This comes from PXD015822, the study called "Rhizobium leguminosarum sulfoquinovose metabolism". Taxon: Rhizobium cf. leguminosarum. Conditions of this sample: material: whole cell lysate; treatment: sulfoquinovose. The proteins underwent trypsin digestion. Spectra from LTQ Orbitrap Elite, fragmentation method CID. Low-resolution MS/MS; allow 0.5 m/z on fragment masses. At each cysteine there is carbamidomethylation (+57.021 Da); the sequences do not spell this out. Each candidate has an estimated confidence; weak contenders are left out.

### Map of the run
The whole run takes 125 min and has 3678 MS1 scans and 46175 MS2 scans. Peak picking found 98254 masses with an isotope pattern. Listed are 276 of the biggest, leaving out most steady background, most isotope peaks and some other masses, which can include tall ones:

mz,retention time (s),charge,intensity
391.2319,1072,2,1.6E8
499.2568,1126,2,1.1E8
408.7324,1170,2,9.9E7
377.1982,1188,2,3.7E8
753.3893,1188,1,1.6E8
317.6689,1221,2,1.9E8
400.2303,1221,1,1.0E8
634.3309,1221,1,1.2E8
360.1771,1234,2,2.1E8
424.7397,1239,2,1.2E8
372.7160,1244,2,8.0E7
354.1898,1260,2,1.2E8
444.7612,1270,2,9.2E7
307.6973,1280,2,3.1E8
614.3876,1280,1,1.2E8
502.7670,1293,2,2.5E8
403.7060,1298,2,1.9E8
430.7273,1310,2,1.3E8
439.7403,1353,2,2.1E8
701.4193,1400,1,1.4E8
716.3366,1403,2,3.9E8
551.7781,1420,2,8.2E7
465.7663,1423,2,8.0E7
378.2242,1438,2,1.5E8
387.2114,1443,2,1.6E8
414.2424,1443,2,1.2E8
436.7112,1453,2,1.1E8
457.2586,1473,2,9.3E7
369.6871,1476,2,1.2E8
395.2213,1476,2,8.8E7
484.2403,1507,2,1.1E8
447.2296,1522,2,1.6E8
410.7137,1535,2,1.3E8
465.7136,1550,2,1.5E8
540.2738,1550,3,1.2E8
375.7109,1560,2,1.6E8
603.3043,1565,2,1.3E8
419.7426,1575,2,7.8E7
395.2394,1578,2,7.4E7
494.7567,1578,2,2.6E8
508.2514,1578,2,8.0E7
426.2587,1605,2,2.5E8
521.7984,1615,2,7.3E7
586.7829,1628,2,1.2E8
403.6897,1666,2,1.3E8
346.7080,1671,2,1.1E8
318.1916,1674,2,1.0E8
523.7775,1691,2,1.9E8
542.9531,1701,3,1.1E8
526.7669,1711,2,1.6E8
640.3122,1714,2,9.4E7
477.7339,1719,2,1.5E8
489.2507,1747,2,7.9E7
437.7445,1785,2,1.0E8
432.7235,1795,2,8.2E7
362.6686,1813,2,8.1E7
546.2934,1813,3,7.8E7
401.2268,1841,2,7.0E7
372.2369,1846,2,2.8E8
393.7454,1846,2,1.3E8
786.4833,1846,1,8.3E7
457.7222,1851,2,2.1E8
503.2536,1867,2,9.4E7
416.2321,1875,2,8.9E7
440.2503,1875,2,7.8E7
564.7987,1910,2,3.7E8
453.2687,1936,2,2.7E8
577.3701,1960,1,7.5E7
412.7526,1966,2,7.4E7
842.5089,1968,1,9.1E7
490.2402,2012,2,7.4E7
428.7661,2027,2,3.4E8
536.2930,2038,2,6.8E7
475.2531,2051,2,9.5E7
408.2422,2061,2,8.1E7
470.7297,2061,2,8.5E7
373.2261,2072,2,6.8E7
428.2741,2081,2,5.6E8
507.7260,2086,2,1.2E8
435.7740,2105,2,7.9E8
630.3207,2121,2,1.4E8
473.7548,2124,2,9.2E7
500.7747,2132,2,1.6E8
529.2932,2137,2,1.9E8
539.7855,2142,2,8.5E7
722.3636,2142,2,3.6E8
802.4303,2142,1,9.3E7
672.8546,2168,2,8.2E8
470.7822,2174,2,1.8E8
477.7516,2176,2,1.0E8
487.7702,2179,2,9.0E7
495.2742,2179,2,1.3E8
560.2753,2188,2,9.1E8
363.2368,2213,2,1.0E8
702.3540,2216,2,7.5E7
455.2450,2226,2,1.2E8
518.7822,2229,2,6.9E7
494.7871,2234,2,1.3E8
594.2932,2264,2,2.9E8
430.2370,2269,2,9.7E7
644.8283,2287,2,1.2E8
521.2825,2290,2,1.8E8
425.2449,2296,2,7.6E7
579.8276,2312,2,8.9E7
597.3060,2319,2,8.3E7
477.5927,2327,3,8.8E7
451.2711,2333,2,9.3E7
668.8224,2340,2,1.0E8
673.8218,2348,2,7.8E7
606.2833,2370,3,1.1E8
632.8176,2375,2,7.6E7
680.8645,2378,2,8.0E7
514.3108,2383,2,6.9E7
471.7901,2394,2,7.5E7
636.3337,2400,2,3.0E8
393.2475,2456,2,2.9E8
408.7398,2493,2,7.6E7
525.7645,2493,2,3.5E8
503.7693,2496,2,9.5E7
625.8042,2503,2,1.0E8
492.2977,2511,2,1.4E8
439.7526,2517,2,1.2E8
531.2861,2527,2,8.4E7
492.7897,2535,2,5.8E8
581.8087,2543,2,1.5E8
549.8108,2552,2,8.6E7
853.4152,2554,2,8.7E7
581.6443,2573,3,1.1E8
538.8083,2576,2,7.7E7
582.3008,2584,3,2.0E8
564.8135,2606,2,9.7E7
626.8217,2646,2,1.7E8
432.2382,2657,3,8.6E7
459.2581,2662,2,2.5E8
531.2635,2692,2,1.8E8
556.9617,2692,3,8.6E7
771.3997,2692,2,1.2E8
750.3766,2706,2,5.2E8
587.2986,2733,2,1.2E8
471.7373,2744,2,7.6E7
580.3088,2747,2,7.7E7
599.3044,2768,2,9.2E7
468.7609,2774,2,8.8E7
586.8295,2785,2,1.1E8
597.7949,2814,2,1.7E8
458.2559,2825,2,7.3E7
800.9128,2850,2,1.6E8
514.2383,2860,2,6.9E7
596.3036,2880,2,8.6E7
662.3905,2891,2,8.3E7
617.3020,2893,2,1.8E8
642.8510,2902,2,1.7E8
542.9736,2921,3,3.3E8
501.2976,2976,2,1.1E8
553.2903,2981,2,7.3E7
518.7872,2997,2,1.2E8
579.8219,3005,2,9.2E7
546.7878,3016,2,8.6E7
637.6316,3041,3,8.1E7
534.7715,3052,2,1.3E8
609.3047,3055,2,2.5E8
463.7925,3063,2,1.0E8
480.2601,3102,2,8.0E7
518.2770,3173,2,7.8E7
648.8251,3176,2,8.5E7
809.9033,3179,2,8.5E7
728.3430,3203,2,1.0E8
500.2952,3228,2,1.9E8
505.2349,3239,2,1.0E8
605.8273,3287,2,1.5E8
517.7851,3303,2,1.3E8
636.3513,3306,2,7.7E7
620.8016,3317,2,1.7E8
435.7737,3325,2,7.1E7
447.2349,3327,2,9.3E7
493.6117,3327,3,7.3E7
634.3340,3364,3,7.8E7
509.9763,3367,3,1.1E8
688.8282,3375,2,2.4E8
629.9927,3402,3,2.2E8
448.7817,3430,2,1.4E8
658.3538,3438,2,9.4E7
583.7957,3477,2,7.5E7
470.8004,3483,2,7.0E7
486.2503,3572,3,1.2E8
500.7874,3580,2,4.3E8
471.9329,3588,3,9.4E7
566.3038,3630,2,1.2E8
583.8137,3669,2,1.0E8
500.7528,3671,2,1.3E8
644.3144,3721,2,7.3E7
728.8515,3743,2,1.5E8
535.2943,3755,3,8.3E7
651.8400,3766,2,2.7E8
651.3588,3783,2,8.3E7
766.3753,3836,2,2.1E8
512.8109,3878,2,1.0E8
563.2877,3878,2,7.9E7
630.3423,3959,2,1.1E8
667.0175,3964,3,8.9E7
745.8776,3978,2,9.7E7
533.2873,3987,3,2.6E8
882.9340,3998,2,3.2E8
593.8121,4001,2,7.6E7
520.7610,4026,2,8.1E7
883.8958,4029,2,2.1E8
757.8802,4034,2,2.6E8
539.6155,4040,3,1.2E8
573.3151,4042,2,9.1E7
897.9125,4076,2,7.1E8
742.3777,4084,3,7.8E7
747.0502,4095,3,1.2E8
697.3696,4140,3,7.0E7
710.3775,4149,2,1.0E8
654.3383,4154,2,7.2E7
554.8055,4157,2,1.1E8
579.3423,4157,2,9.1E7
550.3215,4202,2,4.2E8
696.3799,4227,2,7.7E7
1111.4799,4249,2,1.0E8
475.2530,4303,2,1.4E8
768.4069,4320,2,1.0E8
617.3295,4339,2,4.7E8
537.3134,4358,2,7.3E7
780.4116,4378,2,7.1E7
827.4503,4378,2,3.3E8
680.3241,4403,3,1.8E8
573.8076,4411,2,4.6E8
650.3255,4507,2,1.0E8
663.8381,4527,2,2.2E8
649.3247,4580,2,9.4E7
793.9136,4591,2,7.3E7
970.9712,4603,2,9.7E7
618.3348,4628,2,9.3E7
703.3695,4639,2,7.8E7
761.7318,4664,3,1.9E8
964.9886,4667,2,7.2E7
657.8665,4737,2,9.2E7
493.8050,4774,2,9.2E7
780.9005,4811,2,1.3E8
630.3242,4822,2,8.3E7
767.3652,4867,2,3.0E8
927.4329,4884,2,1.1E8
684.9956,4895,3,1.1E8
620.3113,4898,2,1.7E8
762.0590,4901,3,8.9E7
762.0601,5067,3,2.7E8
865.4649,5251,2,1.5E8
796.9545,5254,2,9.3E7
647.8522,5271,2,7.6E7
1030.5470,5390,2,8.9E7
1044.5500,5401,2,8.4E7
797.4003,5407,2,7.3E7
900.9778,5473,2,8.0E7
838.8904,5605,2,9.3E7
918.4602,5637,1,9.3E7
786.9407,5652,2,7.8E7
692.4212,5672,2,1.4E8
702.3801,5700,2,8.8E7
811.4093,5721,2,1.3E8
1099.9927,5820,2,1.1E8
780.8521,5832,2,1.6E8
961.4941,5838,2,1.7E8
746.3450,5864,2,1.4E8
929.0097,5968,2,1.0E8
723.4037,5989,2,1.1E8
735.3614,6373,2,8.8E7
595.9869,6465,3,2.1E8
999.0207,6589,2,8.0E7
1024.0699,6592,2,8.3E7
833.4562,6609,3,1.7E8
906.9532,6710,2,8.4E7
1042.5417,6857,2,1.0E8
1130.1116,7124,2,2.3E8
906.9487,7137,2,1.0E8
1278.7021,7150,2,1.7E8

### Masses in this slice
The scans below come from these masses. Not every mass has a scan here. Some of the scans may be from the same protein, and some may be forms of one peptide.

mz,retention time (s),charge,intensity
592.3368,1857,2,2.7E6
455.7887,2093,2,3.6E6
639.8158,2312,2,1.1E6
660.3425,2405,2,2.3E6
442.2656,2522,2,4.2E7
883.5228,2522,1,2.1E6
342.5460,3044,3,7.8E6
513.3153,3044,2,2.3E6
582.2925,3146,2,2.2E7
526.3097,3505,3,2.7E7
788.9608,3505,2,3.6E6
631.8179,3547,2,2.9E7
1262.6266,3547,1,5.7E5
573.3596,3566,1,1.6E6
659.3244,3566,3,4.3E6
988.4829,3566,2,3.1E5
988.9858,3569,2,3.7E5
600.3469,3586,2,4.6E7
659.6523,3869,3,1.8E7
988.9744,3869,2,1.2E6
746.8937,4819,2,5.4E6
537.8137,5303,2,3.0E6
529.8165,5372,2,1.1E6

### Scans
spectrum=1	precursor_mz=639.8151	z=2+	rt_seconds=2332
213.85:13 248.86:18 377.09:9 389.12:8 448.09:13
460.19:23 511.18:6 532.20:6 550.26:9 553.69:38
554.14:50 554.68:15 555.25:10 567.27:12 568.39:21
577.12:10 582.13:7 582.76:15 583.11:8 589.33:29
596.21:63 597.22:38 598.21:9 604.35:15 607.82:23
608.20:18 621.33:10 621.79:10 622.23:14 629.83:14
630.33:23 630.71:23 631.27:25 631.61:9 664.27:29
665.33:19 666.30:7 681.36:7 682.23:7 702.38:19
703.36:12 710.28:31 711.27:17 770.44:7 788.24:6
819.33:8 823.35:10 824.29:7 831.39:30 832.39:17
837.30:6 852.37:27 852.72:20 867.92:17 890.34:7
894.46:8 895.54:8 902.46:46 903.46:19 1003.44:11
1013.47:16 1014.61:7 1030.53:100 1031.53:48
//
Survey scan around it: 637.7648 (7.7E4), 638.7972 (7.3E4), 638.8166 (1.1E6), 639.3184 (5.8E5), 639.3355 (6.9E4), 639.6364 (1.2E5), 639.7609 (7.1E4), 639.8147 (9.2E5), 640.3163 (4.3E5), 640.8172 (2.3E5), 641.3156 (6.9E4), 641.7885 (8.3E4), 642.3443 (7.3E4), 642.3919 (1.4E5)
What each peak is: 389.12 y(3)+ +LEK, 460.19 y(4)+ +A, 589.33 y(5)+ +E, 702.38 y(6)+ +L, 831.39 y(7)+ +E, 902.46 y(8)+ +A, 1030.53 y(9)+ +Q, 377.09 b(3)+ +TM[Oxidation]Q, 448.09 b(4)+ +A, 577.12 b(5)+ +E, 819.33 b(7)+ +LE, 890.34 b(8)+ +A, 1003.44 b(9)+ +L, 1013.47 y(9)-NH3+, 630.71 parent-H2O++, 832.39 y(7)+ isotope, 903.46 y(8)+ isotope, 1014.61 y(9)-NH3+ isotope, 1031.53 y(9)+ isotope
Sequences that fit:
  TM[Oxidation]QAELEALEK | 99%

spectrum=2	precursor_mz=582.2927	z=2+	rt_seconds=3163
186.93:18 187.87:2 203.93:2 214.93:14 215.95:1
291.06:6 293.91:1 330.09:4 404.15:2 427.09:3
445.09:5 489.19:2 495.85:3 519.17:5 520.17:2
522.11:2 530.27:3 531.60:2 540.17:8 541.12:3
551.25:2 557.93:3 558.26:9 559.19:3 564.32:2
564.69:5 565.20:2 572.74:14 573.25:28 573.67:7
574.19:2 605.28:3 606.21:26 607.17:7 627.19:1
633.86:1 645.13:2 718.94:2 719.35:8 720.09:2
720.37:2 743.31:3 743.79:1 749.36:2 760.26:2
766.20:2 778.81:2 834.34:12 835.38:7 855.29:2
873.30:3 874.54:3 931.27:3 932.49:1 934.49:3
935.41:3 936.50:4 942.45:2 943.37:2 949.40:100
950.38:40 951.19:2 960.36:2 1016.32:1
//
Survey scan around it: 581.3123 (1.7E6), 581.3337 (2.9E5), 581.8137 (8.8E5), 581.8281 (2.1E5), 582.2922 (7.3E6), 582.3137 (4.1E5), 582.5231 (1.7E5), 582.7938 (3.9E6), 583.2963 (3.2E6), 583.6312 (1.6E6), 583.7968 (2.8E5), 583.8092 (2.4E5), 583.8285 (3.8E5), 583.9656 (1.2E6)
What each peak is: 291.06 y(3)+ +SGK, 404.15 y(4)+ +L, 519.17 y(5)+ +D, 606.21 y(6)+ +S, 719.35 y(7)+ +L, 834.34 y(8)+ +D, 949.40 y(9)+ +D, 214.93 b(2)+ +TL, 330.09 b(3)+ +D, 445.09 b(4)+ +D, 558.26 b(5)+ +L, 645.13 b(6)+ +S, 760.26 b(7)+ +D, 873.30 b(8)+ +L, 960.36 b(9)+ +S, 931.27 y(9)-H2O+, 427.09 b(4)-H2O+, 540.17 b(5)-H2O+, 855.29 b(8)-H2O+, 530.27 a(5)+, 186.93 y(2)-NH3+ or a(2)+, 573.25 parent-H2O++, 520.17 y(5)+ isotope, 541.12 b(5)-H2O+ isotope, 559.19 b(5)+ isotope, 607.17 y(6)+ isotope, 835.38 y(8)+ isotope, 950.38 y(9)+ isotope
Sequences that fit:
  TLDDLSDLSGK | 50%
  TIDDLSDLSGK | 50%

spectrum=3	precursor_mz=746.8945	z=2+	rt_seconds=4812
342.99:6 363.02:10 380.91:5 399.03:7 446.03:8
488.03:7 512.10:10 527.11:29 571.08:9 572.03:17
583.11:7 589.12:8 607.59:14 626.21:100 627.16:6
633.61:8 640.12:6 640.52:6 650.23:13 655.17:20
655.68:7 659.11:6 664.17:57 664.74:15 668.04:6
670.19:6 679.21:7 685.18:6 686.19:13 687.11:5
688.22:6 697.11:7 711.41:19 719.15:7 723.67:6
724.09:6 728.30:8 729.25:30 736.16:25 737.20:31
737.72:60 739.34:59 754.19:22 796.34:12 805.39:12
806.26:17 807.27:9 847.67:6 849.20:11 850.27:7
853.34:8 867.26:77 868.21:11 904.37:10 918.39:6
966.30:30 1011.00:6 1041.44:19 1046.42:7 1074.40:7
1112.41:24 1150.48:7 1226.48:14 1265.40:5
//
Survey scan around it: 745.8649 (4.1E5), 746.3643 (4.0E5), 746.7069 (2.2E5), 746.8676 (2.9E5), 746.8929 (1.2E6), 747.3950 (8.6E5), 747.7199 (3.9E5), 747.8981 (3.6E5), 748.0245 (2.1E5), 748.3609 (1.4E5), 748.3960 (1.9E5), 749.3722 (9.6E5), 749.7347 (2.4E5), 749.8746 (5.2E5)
What each peak is: 380.91 y(3)+ +NTF, 583.11 y(5)+ +MA, 640.12 y(6)+ +G, 697.11 y(7)+ +G, 754.19 y(8)+ +G, 867.26 y(9)+ +I, 966.30 y(10)+ +V, 1150.48 y(12)+ +AL, 1265.40 y(13)+ +D, 342.99 b(3)+ +KVD, 527.11 b(5)+ +AL, 626.21 b(6)+ +V, 739.34 b(7)+ +I, 796.34 b(8)+ +G, 853.34 b(9)+ +G, 1041.44 b(11)+ +GM, 1112.41 b(12)+ +A, 1226.48 b(13)+ +N, 664.17 b(14)++ +T, 363.02 y(3)-H2O+, 679.21 y(7)-H2O+, 736.16 y(8)-H2O+, 849.20 y(9)-H2O+, 737.72 parent-H2O++, 627.16 b(6)+ isotope, 868.21 y(9)+ isotope
Sequences that fit:
  KVDALVIGGGMANTF | 99%

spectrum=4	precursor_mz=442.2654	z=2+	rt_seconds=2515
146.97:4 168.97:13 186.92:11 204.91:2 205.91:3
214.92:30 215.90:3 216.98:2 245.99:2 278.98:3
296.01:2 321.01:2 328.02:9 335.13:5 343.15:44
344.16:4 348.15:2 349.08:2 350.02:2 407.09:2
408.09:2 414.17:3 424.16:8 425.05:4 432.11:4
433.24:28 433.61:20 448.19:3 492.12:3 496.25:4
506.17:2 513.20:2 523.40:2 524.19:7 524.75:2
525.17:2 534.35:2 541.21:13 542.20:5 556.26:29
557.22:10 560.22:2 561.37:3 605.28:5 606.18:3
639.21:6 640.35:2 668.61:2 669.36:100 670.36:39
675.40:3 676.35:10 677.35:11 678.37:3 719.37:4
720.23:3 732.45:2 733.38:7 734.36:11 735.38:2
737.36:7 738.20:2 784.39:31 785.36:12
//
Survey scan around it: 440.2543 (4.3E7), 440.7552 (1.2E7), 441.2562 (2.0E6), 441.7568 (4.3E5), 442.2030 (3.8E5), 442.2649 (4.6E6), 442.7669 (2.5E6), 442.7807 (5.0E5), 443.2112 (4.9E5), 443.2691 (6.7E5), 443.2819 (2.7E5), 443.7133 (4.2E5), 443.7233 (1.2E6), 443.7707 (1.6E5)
What each peak is: 146.97 y(1)+ +K, 343.15 y(3)+ +PV, 556.26 y(5)+ +NV, 669.36 y(6)+ +L, 335.13 y(6)++, 784.39 y(7)+ +D, 214.92 b(2)+ +VD, 328.02 b(3)+ +L, 541.21 b(5)+ +NV, 737.36 b(7)+ +PV, 424.16 b(4)-H2O+, 524.19 b(5)-NH3+, 719.37 b(7)-H2O+, 186.92 a(2)+, 414.17 a(4)+, 513.20 a(5)+, 433.24 parent-H2O++, 542.20 b(5)+ isotope, 557.22 y(5)+ isotope, 670.36 y(6)+ isotope, 738.20 b(7)+ isotope, 785.36 y(7)+ isotope
Sequences that fit:
  VDLNVPVK | 99%

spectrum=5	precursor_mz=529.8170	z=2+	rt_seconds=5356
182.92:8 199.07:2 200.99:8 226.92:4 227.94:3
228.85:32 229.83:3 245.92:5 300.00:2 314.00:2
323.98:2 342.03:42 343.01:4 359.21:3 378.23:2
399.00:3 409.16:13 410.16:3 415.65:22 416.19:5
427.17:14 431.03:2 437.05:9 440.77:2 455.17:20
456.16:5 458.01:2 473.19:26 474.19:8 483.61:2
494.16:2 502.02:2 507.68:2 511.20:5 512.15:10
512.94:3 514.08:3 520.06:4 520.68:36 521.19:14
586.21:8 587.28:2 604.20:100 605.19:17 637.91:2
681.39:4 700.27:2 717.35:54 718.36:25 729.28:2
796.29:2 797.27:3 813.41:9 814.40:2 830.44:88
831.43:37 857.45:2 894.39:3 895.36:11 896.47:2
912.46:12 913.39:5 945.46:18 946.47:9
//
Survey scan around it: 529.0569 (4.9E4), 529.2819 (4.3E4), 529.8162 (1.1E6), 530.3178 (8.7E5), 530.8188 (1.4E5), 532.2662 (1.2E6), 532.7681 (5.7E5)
What each peak is: 359.21 y(3)+ +LVK, 473.19 y(4)+ +N, 604.20 y(5)+ +M, 717.35 y(6)+ +L, 830.44 y(7)+ +L, 415.65 y(7)++, 945.46 y(8)+ +D, 228.85 b(2)+ +ID, 342.03 b(3)+ +L, 455.17 b(4)+ +L, 586.21 b(5)+ +M, 813.41 b(7)+ +NL, 912.46 b(8)+ +V, 796.29 b(7)-NH3+, 894.39 b(8)-H2O+, 895.36 b(8)-NH3+, 200.99 a(2)+, 427.17 a(4)+, 520.68 parent-H2O++, 474.19 y(4)+ isotope, 605.19 y(5)+ isotope, 718.36 y(6)+ isotope, 814.40 b(7)+ isotope, 831.43 y(7)+ isotope, 896.47 b(8)-NH3+ isotope, 913.39 b(8)+ isotope, 946.47 y(8)+ isotope
Sequences that fit:
  IDLLMNLVK | 99%

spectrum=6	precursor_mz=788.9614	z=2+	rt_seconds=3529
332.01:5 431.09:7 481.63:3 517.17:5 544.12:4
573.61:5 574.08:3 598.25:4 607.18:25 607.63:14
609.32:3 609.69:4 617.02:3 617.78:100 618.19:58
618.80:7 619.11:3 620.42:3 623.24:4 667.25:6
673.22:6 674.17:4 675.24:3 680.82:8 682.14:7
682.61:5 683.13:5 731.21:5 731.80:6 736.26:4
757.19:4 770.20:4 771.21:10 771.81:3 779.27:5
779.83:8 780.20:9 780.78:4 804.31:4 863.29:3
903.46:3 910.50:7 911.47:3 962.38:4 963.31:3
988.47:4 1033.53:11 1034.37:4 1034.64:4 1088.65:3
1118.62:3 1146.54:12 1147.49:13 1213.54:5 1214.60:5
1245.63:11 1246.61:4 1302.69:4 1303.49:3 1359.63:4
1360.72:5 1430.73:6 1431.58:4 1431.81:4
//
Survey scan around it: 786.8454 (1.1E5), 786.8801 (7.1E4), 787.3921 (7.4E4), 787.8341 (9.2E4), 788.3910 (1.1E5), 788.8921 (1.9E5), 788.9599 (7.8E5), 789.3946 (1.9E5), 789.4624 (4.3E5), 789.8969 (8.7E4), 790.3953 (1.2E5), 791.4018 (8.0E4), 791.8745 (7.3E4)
What each peak is: 332.01 y(4)+, 431.09 y(5)+ +V, 544.12 y(6)+ +I, 910.50 y(10)+, 617.78 y(13)++ +PAR, 667.25 b(7)+, 863.29 b(9)+ +PV, 962.38 b(10)+ +V, 1033.53 b(11)+ +A, 1146.54 b(12)+ +I, 1245.63 b(13)+ +V, 1302.69 b(14)+ +G, 1359.63 b(15)+ +G, 680.82 b(15)++, 1430.73 b(16)+ +A, 598.25 y(7)-NH3+, 1118.62 a(12)+, 780.20 parent-H2O++, 911.47 y(10)+ isotope, 1034.37 b(11)+ isotope, 1246.61 b(13)+ isotope, 1303.49 b(14)+ isotope, 1431.58 b(16)+ isotope
Sequences that fit:
  GLGDPARPVVAIVGGAK | 99%

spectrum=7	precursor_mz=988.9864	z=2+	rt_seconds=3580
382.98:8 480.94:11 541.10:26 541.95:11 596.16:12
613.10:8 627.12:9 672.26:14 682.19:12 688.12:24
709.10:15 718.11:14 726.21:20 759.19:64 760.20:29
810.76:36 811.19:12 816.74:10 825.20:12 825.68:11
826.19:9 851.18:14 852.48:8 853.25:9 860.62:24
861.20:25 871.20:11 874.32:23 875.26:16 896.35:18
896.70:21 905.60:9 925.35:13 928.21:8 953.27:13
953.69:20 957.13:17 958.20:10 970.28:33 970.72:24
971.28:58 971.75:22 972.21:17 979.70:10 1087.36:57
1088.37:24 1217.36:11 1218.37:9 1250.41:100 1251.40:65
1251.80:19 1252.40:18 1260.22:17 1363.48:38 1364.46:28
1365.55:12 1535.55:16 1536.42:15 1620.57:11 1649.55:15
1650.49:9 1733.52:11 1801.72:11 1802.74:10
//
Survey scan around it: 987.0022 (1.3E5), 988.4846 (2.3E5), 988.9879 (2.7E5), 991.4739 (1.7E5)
What each peak is: 382.98 y(3)+ +AHR, 541.10 y(5)+ +SA, 688.12 y(6)+ +F, 759.19 y(7)+ +A, 874.32 y(8)+ +D, 1087.36 y(10)+ +VN, 1250.41 y(11)+ +Y, 1363.48 y(12)+ +I, 682.19 y(12)++, 1535.55 y(14)+ +GD, 1649.55 y(15)+ +N, 825.20 y(15)++, 896.35 y(17)++ +AA, 613.10 b(7)+, 726.21 b(8)+ +I, 1217.36 b(12)+, 1801.72 b(18)+, 596.16 b(7)-NH3+, 709.10 b(8)-NH3+, 871.20 b(9)-H2O+, 970.28 b(10)-H2O+ or y(9)-H2O+, 971.28 b(10)-NH3+ or y(9)-NH3+, 541.95 y(5)+ isotope, 760.20 y(7)+ isotope, 875.26 y(8)+ isotope, 1088.37 y(10)+ isotope, 1218.37 b(12)+ isotope, 1251.40 y(11)+ isotope, 1364.46 y(12)+ isotope, 1536.42 y(14)+ isotope, 1650.49 y(15)+ isotope, 1802.74 b(18)+ isotope
Sequences that fit:
  ALAANGDIYVNDAFSAAHR isolated at M+1 | 99%

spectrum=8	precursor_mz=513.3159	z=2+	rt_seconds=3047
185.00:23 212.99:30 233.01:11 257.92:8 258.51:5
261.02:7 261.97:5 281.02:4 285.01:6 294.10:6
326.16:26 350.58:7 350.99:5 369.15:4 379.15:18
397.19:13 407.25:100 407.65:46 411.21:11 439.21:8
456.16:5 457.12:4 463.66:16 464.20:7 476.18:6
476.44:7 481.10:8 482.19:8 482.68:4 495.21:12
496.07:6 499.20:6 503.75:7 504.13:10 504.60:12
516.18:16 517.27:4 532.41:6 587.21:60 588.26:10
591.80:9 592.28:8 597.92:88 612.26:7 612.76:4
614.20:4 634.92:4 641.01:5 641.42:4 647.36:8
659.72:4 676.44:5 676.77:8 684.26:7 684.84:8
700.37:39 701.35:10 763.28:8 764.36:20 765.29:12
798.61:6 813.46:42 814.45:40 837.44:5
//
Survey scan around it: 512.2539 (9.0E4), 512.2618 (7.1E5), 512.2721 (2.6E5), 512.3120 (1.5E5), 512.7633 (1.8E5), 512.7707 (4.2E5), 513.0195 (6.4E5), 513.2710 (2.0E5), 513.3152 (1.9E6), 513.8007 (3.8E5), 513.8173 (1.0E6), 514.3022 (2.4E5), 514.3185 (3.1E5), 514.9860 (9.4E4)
What each peak is: 379.15 y(3)+ +FGR, 516.18 y(4)+ +H, 587.21 y(5)+ +A, 294.10 y(5)++, 700.37 y(6)+ +L, 813.46 y(7)+ +L, 407.25 y(7)++, 463.66 y(8)++ +I, 212.99 b(2)+ +VI, 326.16 b(3)+ +L, 439.21 b(4)+ +L, 647.36 b(6)+ +AH, 499.20 y(4)-NH3+, 185.00 a(2)+, 504.13 parent-H2O++, 517.27 y(4)+ isotope, 588.26 y(5)+ isotope, 701.35 y(6)+ isotope
Sequences that fit:
  VILLAHFGR | 99%

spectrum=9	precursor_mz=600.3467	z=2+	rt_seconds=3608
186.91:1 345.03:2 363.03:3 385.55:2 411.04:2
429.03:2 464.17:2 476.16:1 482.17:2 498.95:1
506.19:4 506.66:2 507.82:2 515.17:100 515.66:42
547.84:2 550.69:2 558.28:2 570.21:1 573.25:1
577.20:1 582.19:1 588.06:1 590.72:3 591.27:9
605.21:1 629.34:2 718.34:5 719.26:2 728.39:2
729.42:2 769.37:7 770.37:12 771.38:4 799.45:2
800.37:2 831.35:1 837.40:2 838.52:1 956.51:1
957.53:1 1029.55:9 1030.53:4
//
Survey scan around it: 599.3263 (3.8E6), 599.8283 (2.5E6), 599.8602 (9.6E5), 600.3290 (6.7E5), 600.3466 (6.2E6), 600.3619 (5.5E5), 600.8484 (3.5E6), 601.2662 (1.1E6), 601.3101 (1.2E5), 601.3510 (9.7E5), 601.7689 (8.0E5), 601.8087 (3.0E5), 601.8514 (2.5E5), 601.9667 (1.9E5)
What each peak is: 363.03 y(3)+ +SEK, 476.16 y(4)+ +L, 718.34 y(6)+ +LE, 1029.55 y(9)+ +PTI, 515.17 y(9)++, 550.69 y(10)++ +A, 482.17 b(5)+, 837.40 b(8)+ +LEL, 506.19 y(9)-H2O++, 464.17 b(5)-H2O+, 591.27 parent-H2O++, 719.26 y(6)+ isotope, 838.52 b(8)+ isotope, 1030.53 y(9)+ isotope
Sequences that fit:
  VAPTILELSEK | 99%

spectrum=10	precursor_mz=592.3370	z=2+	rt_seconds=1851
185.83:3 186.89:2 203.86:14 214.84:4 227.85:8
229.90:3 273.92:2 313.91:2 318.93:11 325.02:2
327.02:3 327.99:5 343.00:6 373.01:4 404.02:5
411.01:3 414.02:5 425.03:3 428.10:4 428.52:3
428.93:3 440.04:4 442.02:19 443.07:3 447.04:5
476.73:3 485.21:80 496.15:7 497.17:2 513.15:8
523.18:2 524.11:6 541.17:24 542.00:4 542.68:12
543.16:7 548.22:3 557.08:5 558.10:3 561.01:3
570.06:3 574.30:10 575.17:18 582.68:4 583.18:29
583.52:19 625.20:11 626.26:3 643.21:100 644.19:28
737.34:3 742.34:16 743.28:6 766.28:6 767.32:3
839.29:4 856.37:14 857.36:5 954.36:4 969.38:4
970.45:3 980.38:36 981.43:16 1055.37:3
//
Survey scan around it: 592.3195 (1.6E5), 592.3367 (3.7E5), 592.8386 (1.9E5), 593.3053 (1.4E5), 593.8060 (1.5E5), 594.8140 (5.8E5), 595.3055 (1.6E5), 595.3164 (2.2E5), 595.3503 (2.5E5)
Compared with scan 4, this peptide measures about 300.14 Da heavier. Shared peaks include scan 4's b(3)+, b(5)+ and b(7)+. Shifted by that mass, divided by the ion's charge: scan 4's y(1)+ to 447.04 (y(4)+ here), y(3)+ to 643.21 (y(6)+ here), y(5)+ to 856.37 (y(8)+ here), y(6)+ to 969.38 (y(9)+ here), y(6)++ to 485.21 (y(9)++ here).
What each peak is: 203.86 y(2)+ +GK, 318.93 y(3)+ +D, 447.04 y(4)+ +K, 643.21 y(6)+ +PV, 742.34 y(7)+ +V, 856.37 y(8)+ +N, 969.38 y(9)+ +L, 485.21 y(9)++, 542.68 y(10)++ +D, 327.99 b(3)+ +VDL, 442.02 b(4)+ +N, 541.17 b(5)+ +V, 737.34 b(7)+ +PV, 980.38 b(9)+ +KD, 625.20 y(6)-H2O+, 839.29 y(8)-NH3+, 425.03 b(4)-NH3+, 523.18 b(5)-H2O+, 524.11 b(5)-NH3+, 414.02 a(4)+, 513.15 a(5)+, 583.18 parent-H2O++, 443.07 b(4)+ isotope, 542.00 b(5)+ isotope, 644.19 y(6)+ isotope, 743.28 y(7)+ isotope, 857.36 y(8)+ isotope, 970.45 y(9)+ isotope, 981.43 b(9)+ isotope
Sequences that fit:
  VDLNVPVKDGK | 99%

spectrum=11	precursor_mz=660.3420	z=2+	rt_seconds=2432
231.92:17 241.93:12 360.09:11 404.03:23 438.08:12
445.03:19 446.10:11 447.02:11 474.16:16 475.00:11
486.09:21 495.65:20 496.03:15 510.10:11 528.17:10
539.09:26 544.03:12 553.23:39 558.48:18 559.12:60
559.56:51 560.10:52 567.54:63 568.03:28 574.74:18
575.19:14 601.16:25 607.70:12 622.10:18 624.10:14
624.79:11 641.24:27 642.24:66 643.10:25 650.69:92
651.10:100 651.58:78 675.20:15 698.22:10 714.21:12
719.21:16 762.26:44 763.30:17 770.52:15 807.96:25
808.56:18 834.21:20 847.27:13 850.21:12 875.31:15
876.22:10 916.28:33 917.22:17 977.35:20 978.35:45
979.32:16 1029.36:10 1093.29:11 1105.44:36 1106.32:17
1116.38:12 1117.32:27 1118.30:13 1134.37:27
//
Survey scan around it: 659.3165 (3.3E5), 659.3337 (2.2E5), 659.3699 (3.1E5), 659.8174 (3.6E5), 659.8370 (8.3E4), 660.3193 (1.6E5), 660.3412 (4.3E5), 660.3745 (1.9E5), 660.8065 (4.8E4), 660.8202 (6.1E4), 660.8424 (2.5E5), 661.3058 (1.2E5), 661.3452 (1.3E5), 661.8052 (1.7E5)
What each peak is: 360.09 y(3)+ +GKR, 675.20 y(6)+ +DLS, 762.26 y(7)+ +S, 875.31 y(8)+ +L, 495.65 y(9)++ +D, 1105.44 y(10)+ +D, 553.23 y(10)++, 445.03 b(4)+, 651.10 parent-H2O++, 763.30 y(7)+ isotope, 876.22 y(8)+ isotope, 1106.32 y(10)+ isotope
Sequences that fit:
  TLDDLSDLSGKR | 50%
  TIDDLSDLSGKR | 50%

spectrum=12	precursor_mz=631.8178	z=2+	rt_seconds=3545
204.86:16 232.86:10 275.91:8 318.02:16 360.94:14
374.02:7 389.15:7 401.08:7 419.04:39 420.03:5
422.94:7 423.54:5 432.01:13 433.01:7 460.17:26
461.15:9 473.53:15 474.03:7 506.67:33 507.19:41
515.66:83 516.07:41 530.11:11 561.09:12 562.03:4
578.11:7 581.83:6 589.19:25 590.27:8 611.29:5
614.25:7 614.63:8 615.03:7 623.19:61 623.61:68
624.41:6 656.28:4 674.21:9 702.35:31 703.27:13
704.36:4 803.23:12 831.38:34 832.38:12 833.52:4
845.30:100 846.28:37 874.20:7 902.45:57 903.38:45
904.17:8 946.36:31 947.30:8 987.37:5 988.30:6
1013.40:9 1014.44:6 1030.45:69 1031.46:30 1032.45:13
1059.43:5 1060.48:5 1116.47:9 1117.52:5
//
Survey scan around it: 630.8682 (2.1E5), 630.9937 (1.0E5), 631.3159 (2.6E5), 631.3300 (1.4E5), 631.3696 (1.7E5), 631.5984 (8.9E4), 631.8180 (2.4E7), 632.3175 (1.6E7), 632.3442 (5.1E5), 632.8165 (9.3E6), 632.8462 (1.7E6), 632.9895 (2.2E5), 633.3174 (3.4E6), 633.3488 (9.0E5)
Compared with scan 1, this peptide measures about 15.99 Da lighter. The peaks in common include that scan's y(3)+, y(4)+, y(5)+, y(6)+, y(7)+, y(8)+ and y(9)+. Shifted by that mass: scan 1's b(3)+ to 360.94, b(4)+ to 432.01, b(5)+ to 561.09, b(7)+ to 803.23, b(8)+ to 874.20.
What each peak is: 389.15 y(3)+ +LEK, 460.17 y(4)+ +A, 589.19 y(5)+ +E, 702.35 y(6)+ +L, 831.38 y(7)+ +E, 902.45 y(8)+ +A, 1030.45 y(9)+ +Q, 515.66 y(9)++, 232.86 b(2)+ +TM, 360.94 b(3)+ +Q, 432.01 b(4)+ +A, 561.09 b(5)+ +E, 674.21 b(6)+ +L, 803.23 b(7)+ +E, 874.20 b(8)+ +A, 987.37 b(9)+ +L, 1116.47 b(10)+ +E, 1013.40 y(9)-NH3+, 656.28 b(6)-H2O+, 204.86 a(2)+, 623.19 parent-H2O++, 461.15 y(4)+ isotope, 562.03 b(5)+ isotope, 590.27 y(5)+ isotope, 703.27 y(6)+ isotope, 832.38 y(7)+ isotope, 1014.44 y(9)-NH3+ isotope, 1031.46 y(9)+ isotope, 1117.52 b(10)+ isotope
Sequences that fit:
  TMQAELEALEK | 99%

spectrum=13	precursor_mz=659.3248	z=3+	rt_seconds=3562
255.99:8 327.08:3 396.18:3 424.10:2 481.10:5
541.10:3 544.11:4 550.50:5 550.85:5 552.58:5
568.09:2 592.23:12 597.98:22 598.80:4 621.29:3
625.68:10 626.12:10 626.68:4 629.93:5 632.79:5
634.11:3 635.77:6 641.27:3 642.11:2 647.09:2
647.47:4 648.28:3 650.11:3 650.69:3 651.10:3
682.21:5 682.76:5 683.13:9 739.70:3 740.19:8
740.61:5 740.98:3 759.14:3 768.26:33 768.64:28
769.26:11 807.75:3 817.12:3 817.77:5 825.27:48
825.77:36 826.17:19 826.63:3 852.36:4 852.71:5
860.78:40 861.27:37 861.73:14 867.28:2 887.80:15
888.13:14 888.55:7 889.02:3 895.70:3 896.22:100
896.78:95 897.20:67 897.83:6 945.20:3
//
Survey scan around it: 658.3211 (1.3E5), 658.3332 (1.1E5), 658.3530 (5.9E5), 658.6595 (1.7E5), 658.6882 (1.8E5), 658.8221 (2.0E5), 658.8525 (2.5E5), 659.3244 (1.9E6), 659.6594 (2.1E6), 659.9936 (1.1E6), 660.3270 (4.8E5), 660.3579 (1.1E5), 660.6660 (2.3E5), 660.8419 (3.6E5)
What each peak is: 625.68 y(11)++, 740.19 y(13)++ +DI, 768.26 y(14)++ +G, 825.27 y(15)++ +N, 860.78 y(16)++ +A, 896.22 y(17)++ +A, 597.98 y(17)+++, 327.08 b(4)+, 887.80 y(17)-H2O++ or y(17)-NH3++
Sequences that fit:
  ALAANGDIYVNDAFSAAHR | 99%

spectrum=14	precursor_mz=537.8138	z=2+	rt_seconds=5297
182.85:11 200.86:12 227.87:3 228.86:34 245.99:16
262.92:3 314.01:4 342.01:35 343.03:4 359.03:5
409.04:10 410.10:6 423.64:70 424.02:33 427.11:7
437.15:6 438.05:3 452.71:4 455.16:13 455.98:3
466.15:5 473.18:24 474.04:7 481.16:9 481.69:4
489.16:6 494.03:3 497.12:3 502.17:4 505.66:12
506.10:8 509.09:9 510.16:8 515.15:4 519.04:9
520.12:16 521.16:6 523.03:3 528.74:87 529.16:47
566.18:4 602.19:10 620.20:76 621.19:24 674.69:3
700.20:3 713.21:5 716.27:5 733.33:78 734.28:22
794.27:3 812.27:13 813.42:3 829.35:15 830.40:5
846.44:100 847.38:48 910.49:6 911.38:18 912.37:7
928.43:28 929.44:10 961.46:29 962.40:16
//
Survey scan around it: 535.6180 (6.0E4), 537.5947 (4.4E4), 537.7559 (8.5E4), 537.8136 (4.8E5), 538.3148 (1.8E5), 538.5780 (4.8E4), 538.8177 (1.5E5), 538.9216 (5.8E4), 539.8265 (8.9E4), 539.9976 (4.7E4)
Against scan 5, the neutral mass is about 15.99 Da heavier. Shared peaks include that scan's b(2)+, b(3)+, b(4)+ and y(4)+. Moved by the same mass: scan 5's b(5)+ to 602.19, b(7)+ to 829.35, b(8)+ to 928.43, y(5)+ to 620.20, y(6)+ to 733.33.
What each peak is: 245.99 y(2)+ +VK, 473.18 y(4)+ +NL, 620.20 y(5)+ +M[Oxidation], 733.33 y(6)+ +L, 846.44 y(7)+ +L, 423.64 y(7)++, 961.46 y(8)+ +D, 481.16 y(8)++, 228.86 b(2)+ +ID, 342.01 b(3)+ +L, 455.16 b(4)+ +L, 602.19 b(5)+ +M[Oxidation], 829.35 b(7)+ +NL, 928.43 b(8)+ +V, 437.15 b(4)-H2O+, 812.27 b(7)-NH3+, 910.49 b(8)-H2O+, 911.38 b(8)-NH3+, 200.86 a(2)+, 314.01 a(3)+, 528.74 parent-H2O++, 455.98 b(4)+ isotope, 474.04 y(4)+ isotope, 621.19 y(5)+ isotope, 734.28 y(6)+ isotope, 813.42 b(7)-NH3+ isotope, 830.40 b(7)+ isotope, 847.38 y(7)+ isotope, 912.37 b(8)-NH3+ isotope, 929.44 b(8)+ isotope, 962.40 y(8)+ isotope
Sequences that fit:
  IDLLM[Oxidation]NLVK | 99%

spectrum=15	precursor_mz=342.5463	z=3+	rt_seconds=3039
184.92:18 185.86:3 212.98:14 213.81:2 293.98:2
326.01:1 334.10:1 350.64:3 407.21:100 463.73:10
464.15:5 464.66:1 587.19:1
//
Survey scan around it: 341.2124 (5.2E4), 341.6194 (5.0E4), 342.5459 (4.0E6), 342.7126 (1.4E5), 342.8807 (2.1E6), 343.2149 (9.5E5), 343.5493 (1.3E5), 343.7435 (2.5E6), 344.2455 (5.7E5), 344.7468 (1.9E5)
Same neutral mass as scan 8, in a different charge state and at about the same time. The peaks in common include that scan's b(2)+, y(5)+, y(5)++, y(7)++ and y(8)++.
What each peak is: 587.19 y(5)+, 293.98 y(5)++, 350.64 y(6)++ +L, 407.21 y(7)++ +L, 463.73 y(8)++ +I, 212.98 b(2)+ +VI, 184.92 a(2)+
Sequences that fit:
  VILLAHFGR | 99%

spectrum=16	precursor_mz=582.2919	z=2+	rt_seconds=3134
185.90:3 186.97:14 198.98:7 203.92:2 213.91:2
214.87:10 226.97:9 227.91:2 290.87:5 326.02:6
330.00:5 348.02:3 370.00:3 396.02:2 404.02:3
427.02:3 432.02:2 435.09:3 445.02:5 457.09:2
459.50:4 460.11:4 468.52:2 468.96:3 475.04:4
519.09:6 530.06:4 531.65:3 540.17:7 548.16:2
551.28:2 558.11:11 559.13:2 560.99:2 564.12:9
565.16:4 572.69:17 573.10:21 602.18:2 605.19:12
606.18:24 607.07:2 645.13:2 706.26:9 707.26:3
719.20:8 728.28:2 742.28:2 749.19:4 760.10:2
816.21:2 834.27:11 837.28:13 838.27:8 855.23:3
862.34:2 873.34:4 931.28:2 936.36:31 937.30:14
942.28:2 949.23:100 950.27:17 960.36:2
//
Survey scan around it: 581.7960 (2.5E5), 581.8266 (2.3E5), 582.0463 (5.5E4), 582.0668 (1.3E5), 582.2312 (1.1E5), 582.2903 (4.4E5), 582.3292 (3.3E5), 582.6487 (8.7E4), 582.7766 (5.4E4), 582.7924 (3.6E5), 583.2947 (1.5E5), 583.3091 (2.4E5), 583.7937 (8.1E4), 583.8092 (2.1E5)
What each peak is: 203.92 y(2)+ +GK, 290.87 y(3)+ +S, 404.02 y(4)+ +L, 519.09 y(5)+ +D, 606.18 y(6)+ +S, 719.20 y(7)+ +L, 834.27 y(8)+ +D, 949.23 y(9)+ +D, 475.04 y(9)++, 531.65 y(10)++ +L, 214.87 b(2)+ +TL, 330.00 b(3)+ +D, 445.02 b(4)+ +D, 558.11 b(5)+ +L, 645.13 b(6)+ +S, 760.10 b(7)+ +D, 873.34 b(8)+ +L, 960.36 b(9)+ +S, 185.90 y(2)-H2O+, 816.21 y(8)-H2O+, 931.28 y(9)-H2O+, 427.02 b(4)-H2O+, 540.17 b(5)-H2O+, 855.23 b(8)-H2O+, 942.28 b(9)-H2O+, 186.97 a(2)+ or y(2)-NH3+, 573.10 parent-H2O++, 559.13 b(5)+ isotope, 607.07 y(6)+ isotope, 950.27 y(9)+ isotope
Sequences that fit:
  TLDDLSDLSGK | 50%
  TIDDLSDLSGK | 50%

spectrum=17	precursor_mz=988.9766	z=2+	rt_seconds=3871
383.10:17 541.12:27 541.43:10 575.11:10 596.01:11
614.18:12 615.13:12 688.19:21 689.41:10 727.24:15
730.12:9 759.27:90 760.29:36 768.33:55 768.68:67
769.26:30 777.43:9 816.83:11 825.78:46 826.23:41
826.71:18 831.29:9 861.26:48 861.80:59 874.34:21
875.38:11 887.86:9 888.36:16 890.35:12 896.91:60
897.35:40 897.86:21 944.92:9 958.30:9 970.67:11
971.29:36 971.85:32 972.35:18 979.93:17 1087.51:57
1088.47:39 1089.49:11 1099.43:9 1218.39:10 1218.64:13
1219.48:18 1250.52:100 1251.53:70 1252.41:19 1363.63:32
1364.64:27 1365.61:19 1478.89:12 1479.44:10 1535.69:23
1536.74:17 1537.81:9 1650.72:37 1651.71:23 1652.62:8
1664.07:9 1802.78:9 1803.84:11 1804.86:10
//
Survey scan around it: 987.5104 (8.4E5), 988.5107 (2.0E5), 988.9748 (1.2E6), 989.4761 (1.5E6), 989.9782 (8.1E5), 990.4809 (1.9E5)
What each peak is: 383.10 y(3)+ +AHR, 541.12 y(5)+ +SA, 688.19 y(6)+ +F, 759.27 y(7)+ +A, 874.34 y(8)+ +D, 1087.51 y(10)+ +VN, 1250.52 y(11)+ +Y, 1363.63 y(12)+ +I, 1535.69 y(14)+ +GD, 768.68 y(14)++, 1650.72 y(15)+ +N[Deamidated], 825.78 y(15)++, 861.80 y(16)++ +A, 896.91 y(17)++ +A, 614.18 b(7)+, 727.24 b(8)+ +I, 890.35 b(9)+ +Y, 1218.64 b(12)+ +VND, 1802.78 b(18)+, 816.83 y(15)-H2O++, 887.86 y(17)-H2O++, 979.93 parent-H2O++, 760.29 y(7)+ isotope, 875.38 y(8)+ isotope, 1088.47 y(10)+ isotope, 1251.53 y(11)+ isotope, 1364.64 y(12)+ isotope, 1536.74 y(14)+ isotope, 1651.71 y(15)+ isotope, 1803.84 b(18)+ isotope
Sequences that fit:
  ALAAN[Deamidated]GDIYVNDAFSAAHR | 95%

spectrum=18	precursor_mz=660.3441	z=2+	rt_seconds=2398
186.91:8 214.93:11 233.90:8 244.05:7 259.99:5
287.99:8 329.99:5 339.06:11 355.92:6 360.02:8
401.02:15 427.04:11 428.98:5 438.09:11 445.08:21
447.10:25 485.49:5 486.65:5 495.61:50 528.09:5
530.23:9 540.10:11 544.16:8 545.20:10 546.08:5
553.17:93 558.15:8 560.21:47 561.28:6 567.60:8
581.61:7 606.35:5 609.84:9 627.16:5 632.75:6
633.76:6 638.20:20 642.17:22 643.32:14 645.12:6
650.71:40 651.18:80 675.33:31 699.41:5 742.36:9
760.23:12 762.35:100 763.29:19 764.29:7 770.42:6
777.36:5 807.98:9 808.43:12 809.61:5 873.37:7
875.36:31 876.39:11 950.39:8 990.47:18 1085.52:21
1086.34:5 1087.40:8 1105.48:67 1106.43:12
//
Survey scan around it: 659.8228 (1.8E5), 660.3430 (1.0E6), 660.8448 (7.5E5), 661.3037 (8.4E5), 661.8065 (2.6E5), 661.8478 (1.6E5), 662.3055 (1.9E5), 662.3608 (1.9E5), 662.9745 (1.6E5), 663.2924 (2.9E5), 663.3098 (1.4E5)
What each peak is: 360.02 y(3)+ +GKR, 447.10 y(4)+ +S, 560.21 y(5)+ +L, 675.33 y(6)+ +D, 762.35 y(7)+ +S, 875.36 y(8)+ +L, 438.09 y(8)++, 990.47 y(9)+ +D, 495.61 y(9)++, 1105.48 y(10)+ +D, 553.17 y(10)++, 609.84 y(11)++ +L, 214.93 b(2)+ +TL, 329.99 b(3)+ +D, 445.08 b(4)+ +D, 558.15 b(5)+ +L, 645.12 b(6)+ +S, 760.23 b(7)+ +D, 873.37 b(8)+ +L, 1087.40 y(10)-H2O+, 544.16 y(10)-H2O++, 427.04 b(4)-H2O+, 540.10 b(5)-H2O+, 627.16 b(6)-H2O+, 530.23 a(5)+, 651.18 parent-H2O++, 561.28 y(5)+ isotope, 763.29 y(7)+ isotope, 876.39 y(8)+ isotope, 1106.43 y(10)+ isotope
Sequences that fit:
  TLDDLSDLSGKR | 50%
  TIDDLSDLSGKR | 50%

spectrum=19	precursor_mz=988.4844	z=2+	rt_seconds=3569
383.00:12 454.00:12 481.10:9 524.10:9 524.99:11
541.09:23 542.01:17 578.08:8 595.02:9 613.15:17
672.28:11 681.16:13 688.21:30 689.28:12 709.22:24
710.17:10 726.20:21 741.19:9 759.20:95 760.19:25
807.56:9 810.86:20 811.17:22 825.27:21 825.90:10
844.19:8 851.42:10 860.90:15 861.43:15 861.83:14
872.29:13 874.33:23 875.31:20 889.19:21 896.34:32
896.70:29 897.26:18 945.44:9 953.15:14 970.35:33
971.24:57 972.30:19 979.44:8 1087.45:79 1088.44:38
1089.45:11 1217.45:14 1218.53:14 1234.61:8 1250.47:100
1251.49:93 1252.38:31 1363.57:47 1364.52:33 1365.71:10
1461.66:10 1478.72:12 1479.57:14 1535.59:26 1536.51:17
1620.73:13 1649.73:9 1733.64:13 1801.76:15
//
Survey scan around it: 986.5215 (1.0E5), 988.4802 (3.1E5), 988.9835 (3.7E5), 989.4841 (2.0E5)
Same neutral mass as scan 13, in a different charge state and at about the same time. The peaks in common include scan 13's y(15)++, y(16)++ and y(17)++.
What each peak is: 383.00 y(3)+ +AHR, 454.00 y(4)+ +A, 541.09 y(5)+ +S, 688.21 y(6)+ +F, 759.20 y(7)+ +A, 874.33 y(8)+ +D, 1087.45 y(10)+ +VN, 1250.47 y(11)+ +Y, 1363.57 y(12)+ +I, 1478.72 y(13)+ +D, 1535.59 y(14)+ +G, 1649.73 y(15)+ +N, 825.27 y(15)++, 860.90 y(16)++ +A, 896.34 y(17)++ +A, 613.15 b(7)+, 726.20 b(8)+ +I, 889.19 b(9)+ +Y, 1217.45 b(12)+ +VND, 1801.76 b(18)+, 524.10 y(5)-NH3+, 741.19 y(7)-H2O+, 481.10 b(6)-NH3+, 709.22 b(8)-NH3+, 872.29 b(9)-NH3+, 970.35 b(10)-H2O+, 979.44 parent-H2O++, 689.28 y(6)+ isotope, 710.17 b(8)-NH3+ isotope, 760.19 y(7)+ isotope, 1088.44 y(10)+ isotope, 1218.53 b(12)+ isotope, 1251.49 y(11)+ isotope, 1364.52 y(12)+ isotope, 1536.51 y(14)+ isotope
Sequences that fit:
  ALAANGDIYVNDAFSAAHR | 99%

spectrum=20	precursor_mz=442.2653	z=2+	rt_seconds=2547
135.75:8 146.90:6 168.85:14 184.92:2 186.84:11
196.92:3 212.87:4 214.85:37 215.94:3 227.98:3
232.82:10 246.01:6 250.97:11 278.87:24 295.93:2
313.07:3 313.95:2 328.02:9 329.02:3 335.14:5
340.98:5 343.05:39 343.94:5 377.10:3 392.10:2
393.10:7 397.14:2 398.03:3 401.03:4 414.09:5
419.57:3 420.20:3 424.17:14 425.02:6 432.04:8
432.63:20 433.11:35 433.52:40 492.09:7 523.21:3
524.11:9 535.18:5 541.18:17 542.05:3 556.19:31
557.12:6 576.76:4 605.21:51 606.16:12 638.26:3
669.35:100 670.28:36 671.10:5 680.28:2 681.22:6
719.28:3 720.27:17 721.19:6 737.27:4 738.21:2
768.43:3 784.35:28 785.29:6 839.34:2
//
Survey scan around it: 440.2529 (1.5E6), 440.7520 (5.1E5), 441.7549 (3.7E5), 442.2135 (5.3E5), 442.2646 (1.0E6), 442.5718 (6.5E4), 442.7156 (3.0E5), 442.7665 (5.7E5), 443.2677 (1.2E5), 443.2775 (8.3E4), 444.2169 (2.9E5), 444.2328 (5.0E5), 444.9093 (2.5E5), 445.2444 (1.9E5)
Same precursor as scan 4. Shared peaks include that scan's b(3)+, b(5)+, b(7)+, y(1)+, y(3)+, y(5)+, y(6)+ and y(7)+.
What each peak is: 146.90 y(1)+ +K, 246.01 y(2)+ +V, 343.05 y(3)+ +P, 556.19 y(5)+ +NV, 278.87 y(5)++, 669.35 y(6)+ +L, 784.35 y(7)+ +D, 214.85 b(2)+ +VD, 328.02 b(3)+ +L, 541.18 b(5)+ +NV, 638.26 b(6)+ +P, 737.27 b(7)+ +V, 196.92 b(2)-H2O+, 523.21 b(5)-H2O+, 524.11 b(5)-NH3+, 719.28 b(7)-H2O+, 720.27 b(7)-NH3+, 186.84 a(2)+, 414.09 a(4)+, 424.17 b(4)-H2O+ or y(4)-H2O+, 433.52 parent-H2O++, 542.05 b(5)+ isotope, 557.12 y(5)+ isotope, 670.28 y(6)+ isotope, 721.19 b(7)-NH3+ isotope, 738.21 b(7)+ isotope, 785.29 y(7)+ isotope
Sequences that fit:
  VDLNVPVK | 99%

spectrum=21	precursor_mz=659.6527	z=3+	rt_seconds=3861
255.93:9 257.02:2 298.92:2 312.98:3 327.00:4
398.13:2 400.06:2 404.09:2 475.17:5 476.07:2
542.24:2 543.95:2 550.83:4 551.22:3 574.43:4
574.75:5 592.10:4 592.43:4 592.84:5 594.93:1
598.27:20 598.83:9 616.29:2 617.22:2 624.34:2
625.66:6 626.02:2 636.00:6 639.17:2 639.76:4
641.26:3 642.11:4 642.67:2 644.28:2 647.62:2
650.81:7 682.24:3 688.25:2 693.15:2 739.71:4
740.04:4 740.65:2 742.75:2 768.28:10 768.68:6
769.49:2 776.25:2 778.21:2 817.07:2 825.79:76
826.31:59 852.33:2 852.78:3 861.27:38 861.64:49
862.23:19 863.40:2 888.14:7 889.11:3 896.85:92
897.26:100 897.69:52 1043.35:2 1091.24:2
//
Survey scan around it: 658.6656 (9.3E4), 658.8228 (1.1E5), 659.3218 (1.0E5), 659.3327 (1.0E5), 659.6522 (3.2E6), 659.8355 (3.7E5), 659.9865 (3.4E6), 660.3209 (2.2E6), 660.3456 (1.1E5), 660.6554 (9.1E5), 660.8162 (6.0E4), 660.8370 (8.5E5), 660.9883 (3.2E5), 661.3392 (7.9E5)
The same neutral mass as scan 17, at another charge and at about the same time. Recurring here: that scan's y(14)++, y(15)++, y(16)++ and y(17)++.
What each peak is: 626.02 y(11)++, 740.04 y(13)++ +DI, 768.28 y(14)++ +G, 825.79 y(15)++ +N[Deamidated], 861.64 y(16)++ +A, 897.26 y(17)++ +A, 598.27 y(17)+++, 255.93 b(3)+ +ALA
Sequences that fit:
  ALAAN[Deamidated]GDIYVNDAFSAAHR | 95%

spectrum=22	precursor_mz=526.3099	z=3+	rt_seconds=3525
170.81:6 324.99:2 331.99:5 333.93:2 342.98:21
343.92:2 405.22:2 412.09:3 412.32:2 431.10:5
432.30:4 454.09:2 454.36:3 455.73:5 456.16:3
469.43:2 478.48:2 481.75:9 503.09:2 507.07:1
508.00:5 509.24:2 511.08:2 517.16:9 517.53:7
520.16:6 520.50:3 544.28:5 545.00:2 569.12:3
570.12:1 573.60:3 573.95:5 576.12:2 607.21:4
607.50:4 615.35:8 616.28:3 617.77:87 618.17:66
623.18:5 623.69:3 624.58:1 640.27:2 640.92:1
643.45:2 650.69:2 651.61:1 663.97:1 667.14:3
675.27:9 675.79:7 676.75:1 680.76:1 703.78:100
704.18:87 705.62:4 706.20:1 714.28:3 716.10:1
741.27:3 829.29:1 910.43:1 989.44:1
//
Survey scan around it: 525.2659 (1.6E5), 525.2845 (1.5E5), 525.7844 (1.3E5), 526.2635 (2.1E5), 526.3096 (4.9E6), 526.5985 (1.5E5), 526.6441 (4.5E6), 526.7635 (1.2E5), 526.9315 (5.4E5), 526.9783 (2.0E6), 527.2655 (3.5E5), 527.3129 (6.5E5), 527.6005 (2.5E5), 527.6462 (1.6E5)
Same neutral mass as scan 6, in a different charge state and at about the same time. Recurring here: scan 6's b(7)+, y(4)+, y(5)+, y(6)+ and y(13)++.
What each peak is: 331.99 y(4)+, 431.10 y(5)+ +V, 544.28 y(6)+ +I, 615.35 y(7)+ +A, 714.28 y(8)+ +V, 455.73 y(10)++ +PV, 569.12 y(12)++ +AR, 617.77 y(13)++ +P, 675.27 y(14)++ +D, 703.78 y(15)++ +G, 342.98 b(4)+, 511.08 b(6)+ +PA, 667.14 b(7)+ +R, 481.75 b(10)++ +PVV, 517.16 b(11)++ +A, 573.95 b(12)++ +I, 623.18 b(13)++ +V, 616.28 y(7)+ isotope
Sequences that fit:
  GLGDPARPVVAIVGGAK | 99%

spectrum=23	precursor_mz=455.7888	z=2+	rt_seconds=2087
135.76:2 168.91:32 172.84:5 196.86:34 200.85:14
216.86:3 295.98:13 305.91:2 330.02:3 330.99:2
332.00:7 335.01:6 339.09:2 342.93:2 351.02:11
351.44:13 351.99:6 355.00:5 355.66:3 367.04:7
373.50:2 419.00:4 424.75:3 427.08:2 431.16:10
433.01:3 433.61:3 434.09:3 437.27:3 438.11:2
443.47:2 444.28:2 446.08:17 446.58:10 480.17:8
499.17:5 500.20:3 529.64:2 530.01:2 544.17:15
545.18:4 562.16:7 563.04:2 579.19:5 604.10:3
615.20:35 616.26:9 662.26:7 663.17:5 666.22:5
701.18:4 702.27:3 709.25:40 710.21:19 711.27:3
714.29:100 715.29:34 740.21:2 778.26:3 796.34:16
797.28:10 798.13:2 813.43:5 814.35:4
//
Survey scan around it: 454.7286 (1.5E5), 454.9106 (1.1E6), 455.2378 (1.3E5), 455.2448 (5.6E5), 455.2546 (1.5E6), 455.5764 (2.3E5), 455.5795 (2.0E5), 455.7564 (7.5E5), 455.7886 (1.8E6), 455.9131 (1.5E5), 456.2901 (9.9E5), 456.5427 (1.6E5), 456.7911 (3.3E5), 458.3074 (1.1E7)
Against scan 22, this peptide measures about 666.34 Da lighter. The peaks in common include that scan's y(4)+, y(5)+, y(6)+, y(7)+ and y(8)+.
What each peak is: 332.00 y(4)+, 431.16 y(5)+ +V, 544.17 y(6)+ +I, 615.20 y(7)+ +A, 714.29 y(8)+ +V, 813.43 y(9)+ +V, 196.86 b(2)+ +PV, 295.98 b(3)+ +V, 367.04 b(4)+ +A, 480.17 b(5)+ +I, 579.19 b(6)+ +V, 796.34 y(9)-NH3+, 168.91 a(2)+, 339.09 a(4)+, 446.58 parent-H2O++, 545.18 y(6)+ isotope, 616.26 y(7)+ isotope, 715.29 y(8)+ isotope, 797.28 y(9)-NH3+ isotope, 814.35 y(9)+ isotope
Sequences that fit:
  PVVAIVGGAK | 99%

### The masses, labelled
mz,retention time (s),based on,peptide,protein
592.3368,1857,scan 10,VDLNVPVKDGK,pgk
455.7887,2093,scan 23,PVVAIVGGAK,pgk
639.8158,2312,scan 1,TM[Oxidation]QAELEALEK,pgk
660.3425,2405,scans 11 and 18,TLDDLSDLSGKR (I or L uncertain),pgk
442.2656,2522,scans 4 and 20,VDLNVPVK,pgk
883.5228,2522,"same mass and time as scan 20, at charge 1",VDLNVPVK,pgk
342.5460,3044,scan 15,VILLAHFGR,pgk
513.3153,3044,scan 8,VILLAHFGR,pgk
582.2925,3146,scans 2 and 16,TLDDLSDLSGK (I or L uncertain),pgk
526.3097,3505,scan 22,GLGDPARPVVAIVGGAK,pgk
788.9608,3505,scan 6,GLGDPARPVVAIVGGAK,pgk
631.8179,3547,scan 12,TMQAELEALEK,pgk
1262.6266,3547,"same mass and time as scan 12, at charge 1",TMQAELEALEK,pgk
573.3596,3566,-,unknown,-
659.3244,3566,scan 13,ALAANGDIYVNDAFSAAHR,pgk
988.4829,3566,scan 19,ALAANGDIYVNDAFSAAHR,pgk
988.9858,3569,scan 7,ALAANGDIYVNDAFSAAHR isolated at M+1,pgk
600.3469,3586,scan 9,VAPTILELSEK,pgk
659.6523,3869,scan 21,ALAAN[Deamidated]GDIYVNDAFSAAHR,pgk
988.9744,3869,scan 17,ALAAN[Deamidated]GDIYVNDAFSAAHR,pgk
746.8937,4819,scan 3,KVDALVIGGGMANTF,pgk
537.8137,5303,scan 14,IDLLM[Oxidation]NLVK,pgk
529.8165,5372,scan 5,IDLLMNLVK,pgk

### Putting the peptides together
- Scans 1, 2, 3, 4, 5, 6, 7, 8, 9, 10, 11, 12, 13, 14, 15, 16, 17, 18, 19, 20, 21, 22 and 23: 12 peptides of Phosphoglycerate kinase (pgk, A0A7Y2R194, Rhizobium laguerreae). These scans cover residues 24-35, 40-50, 60-70, 74-82, 153-171, 190-217 and 222-245 of its 418 residues.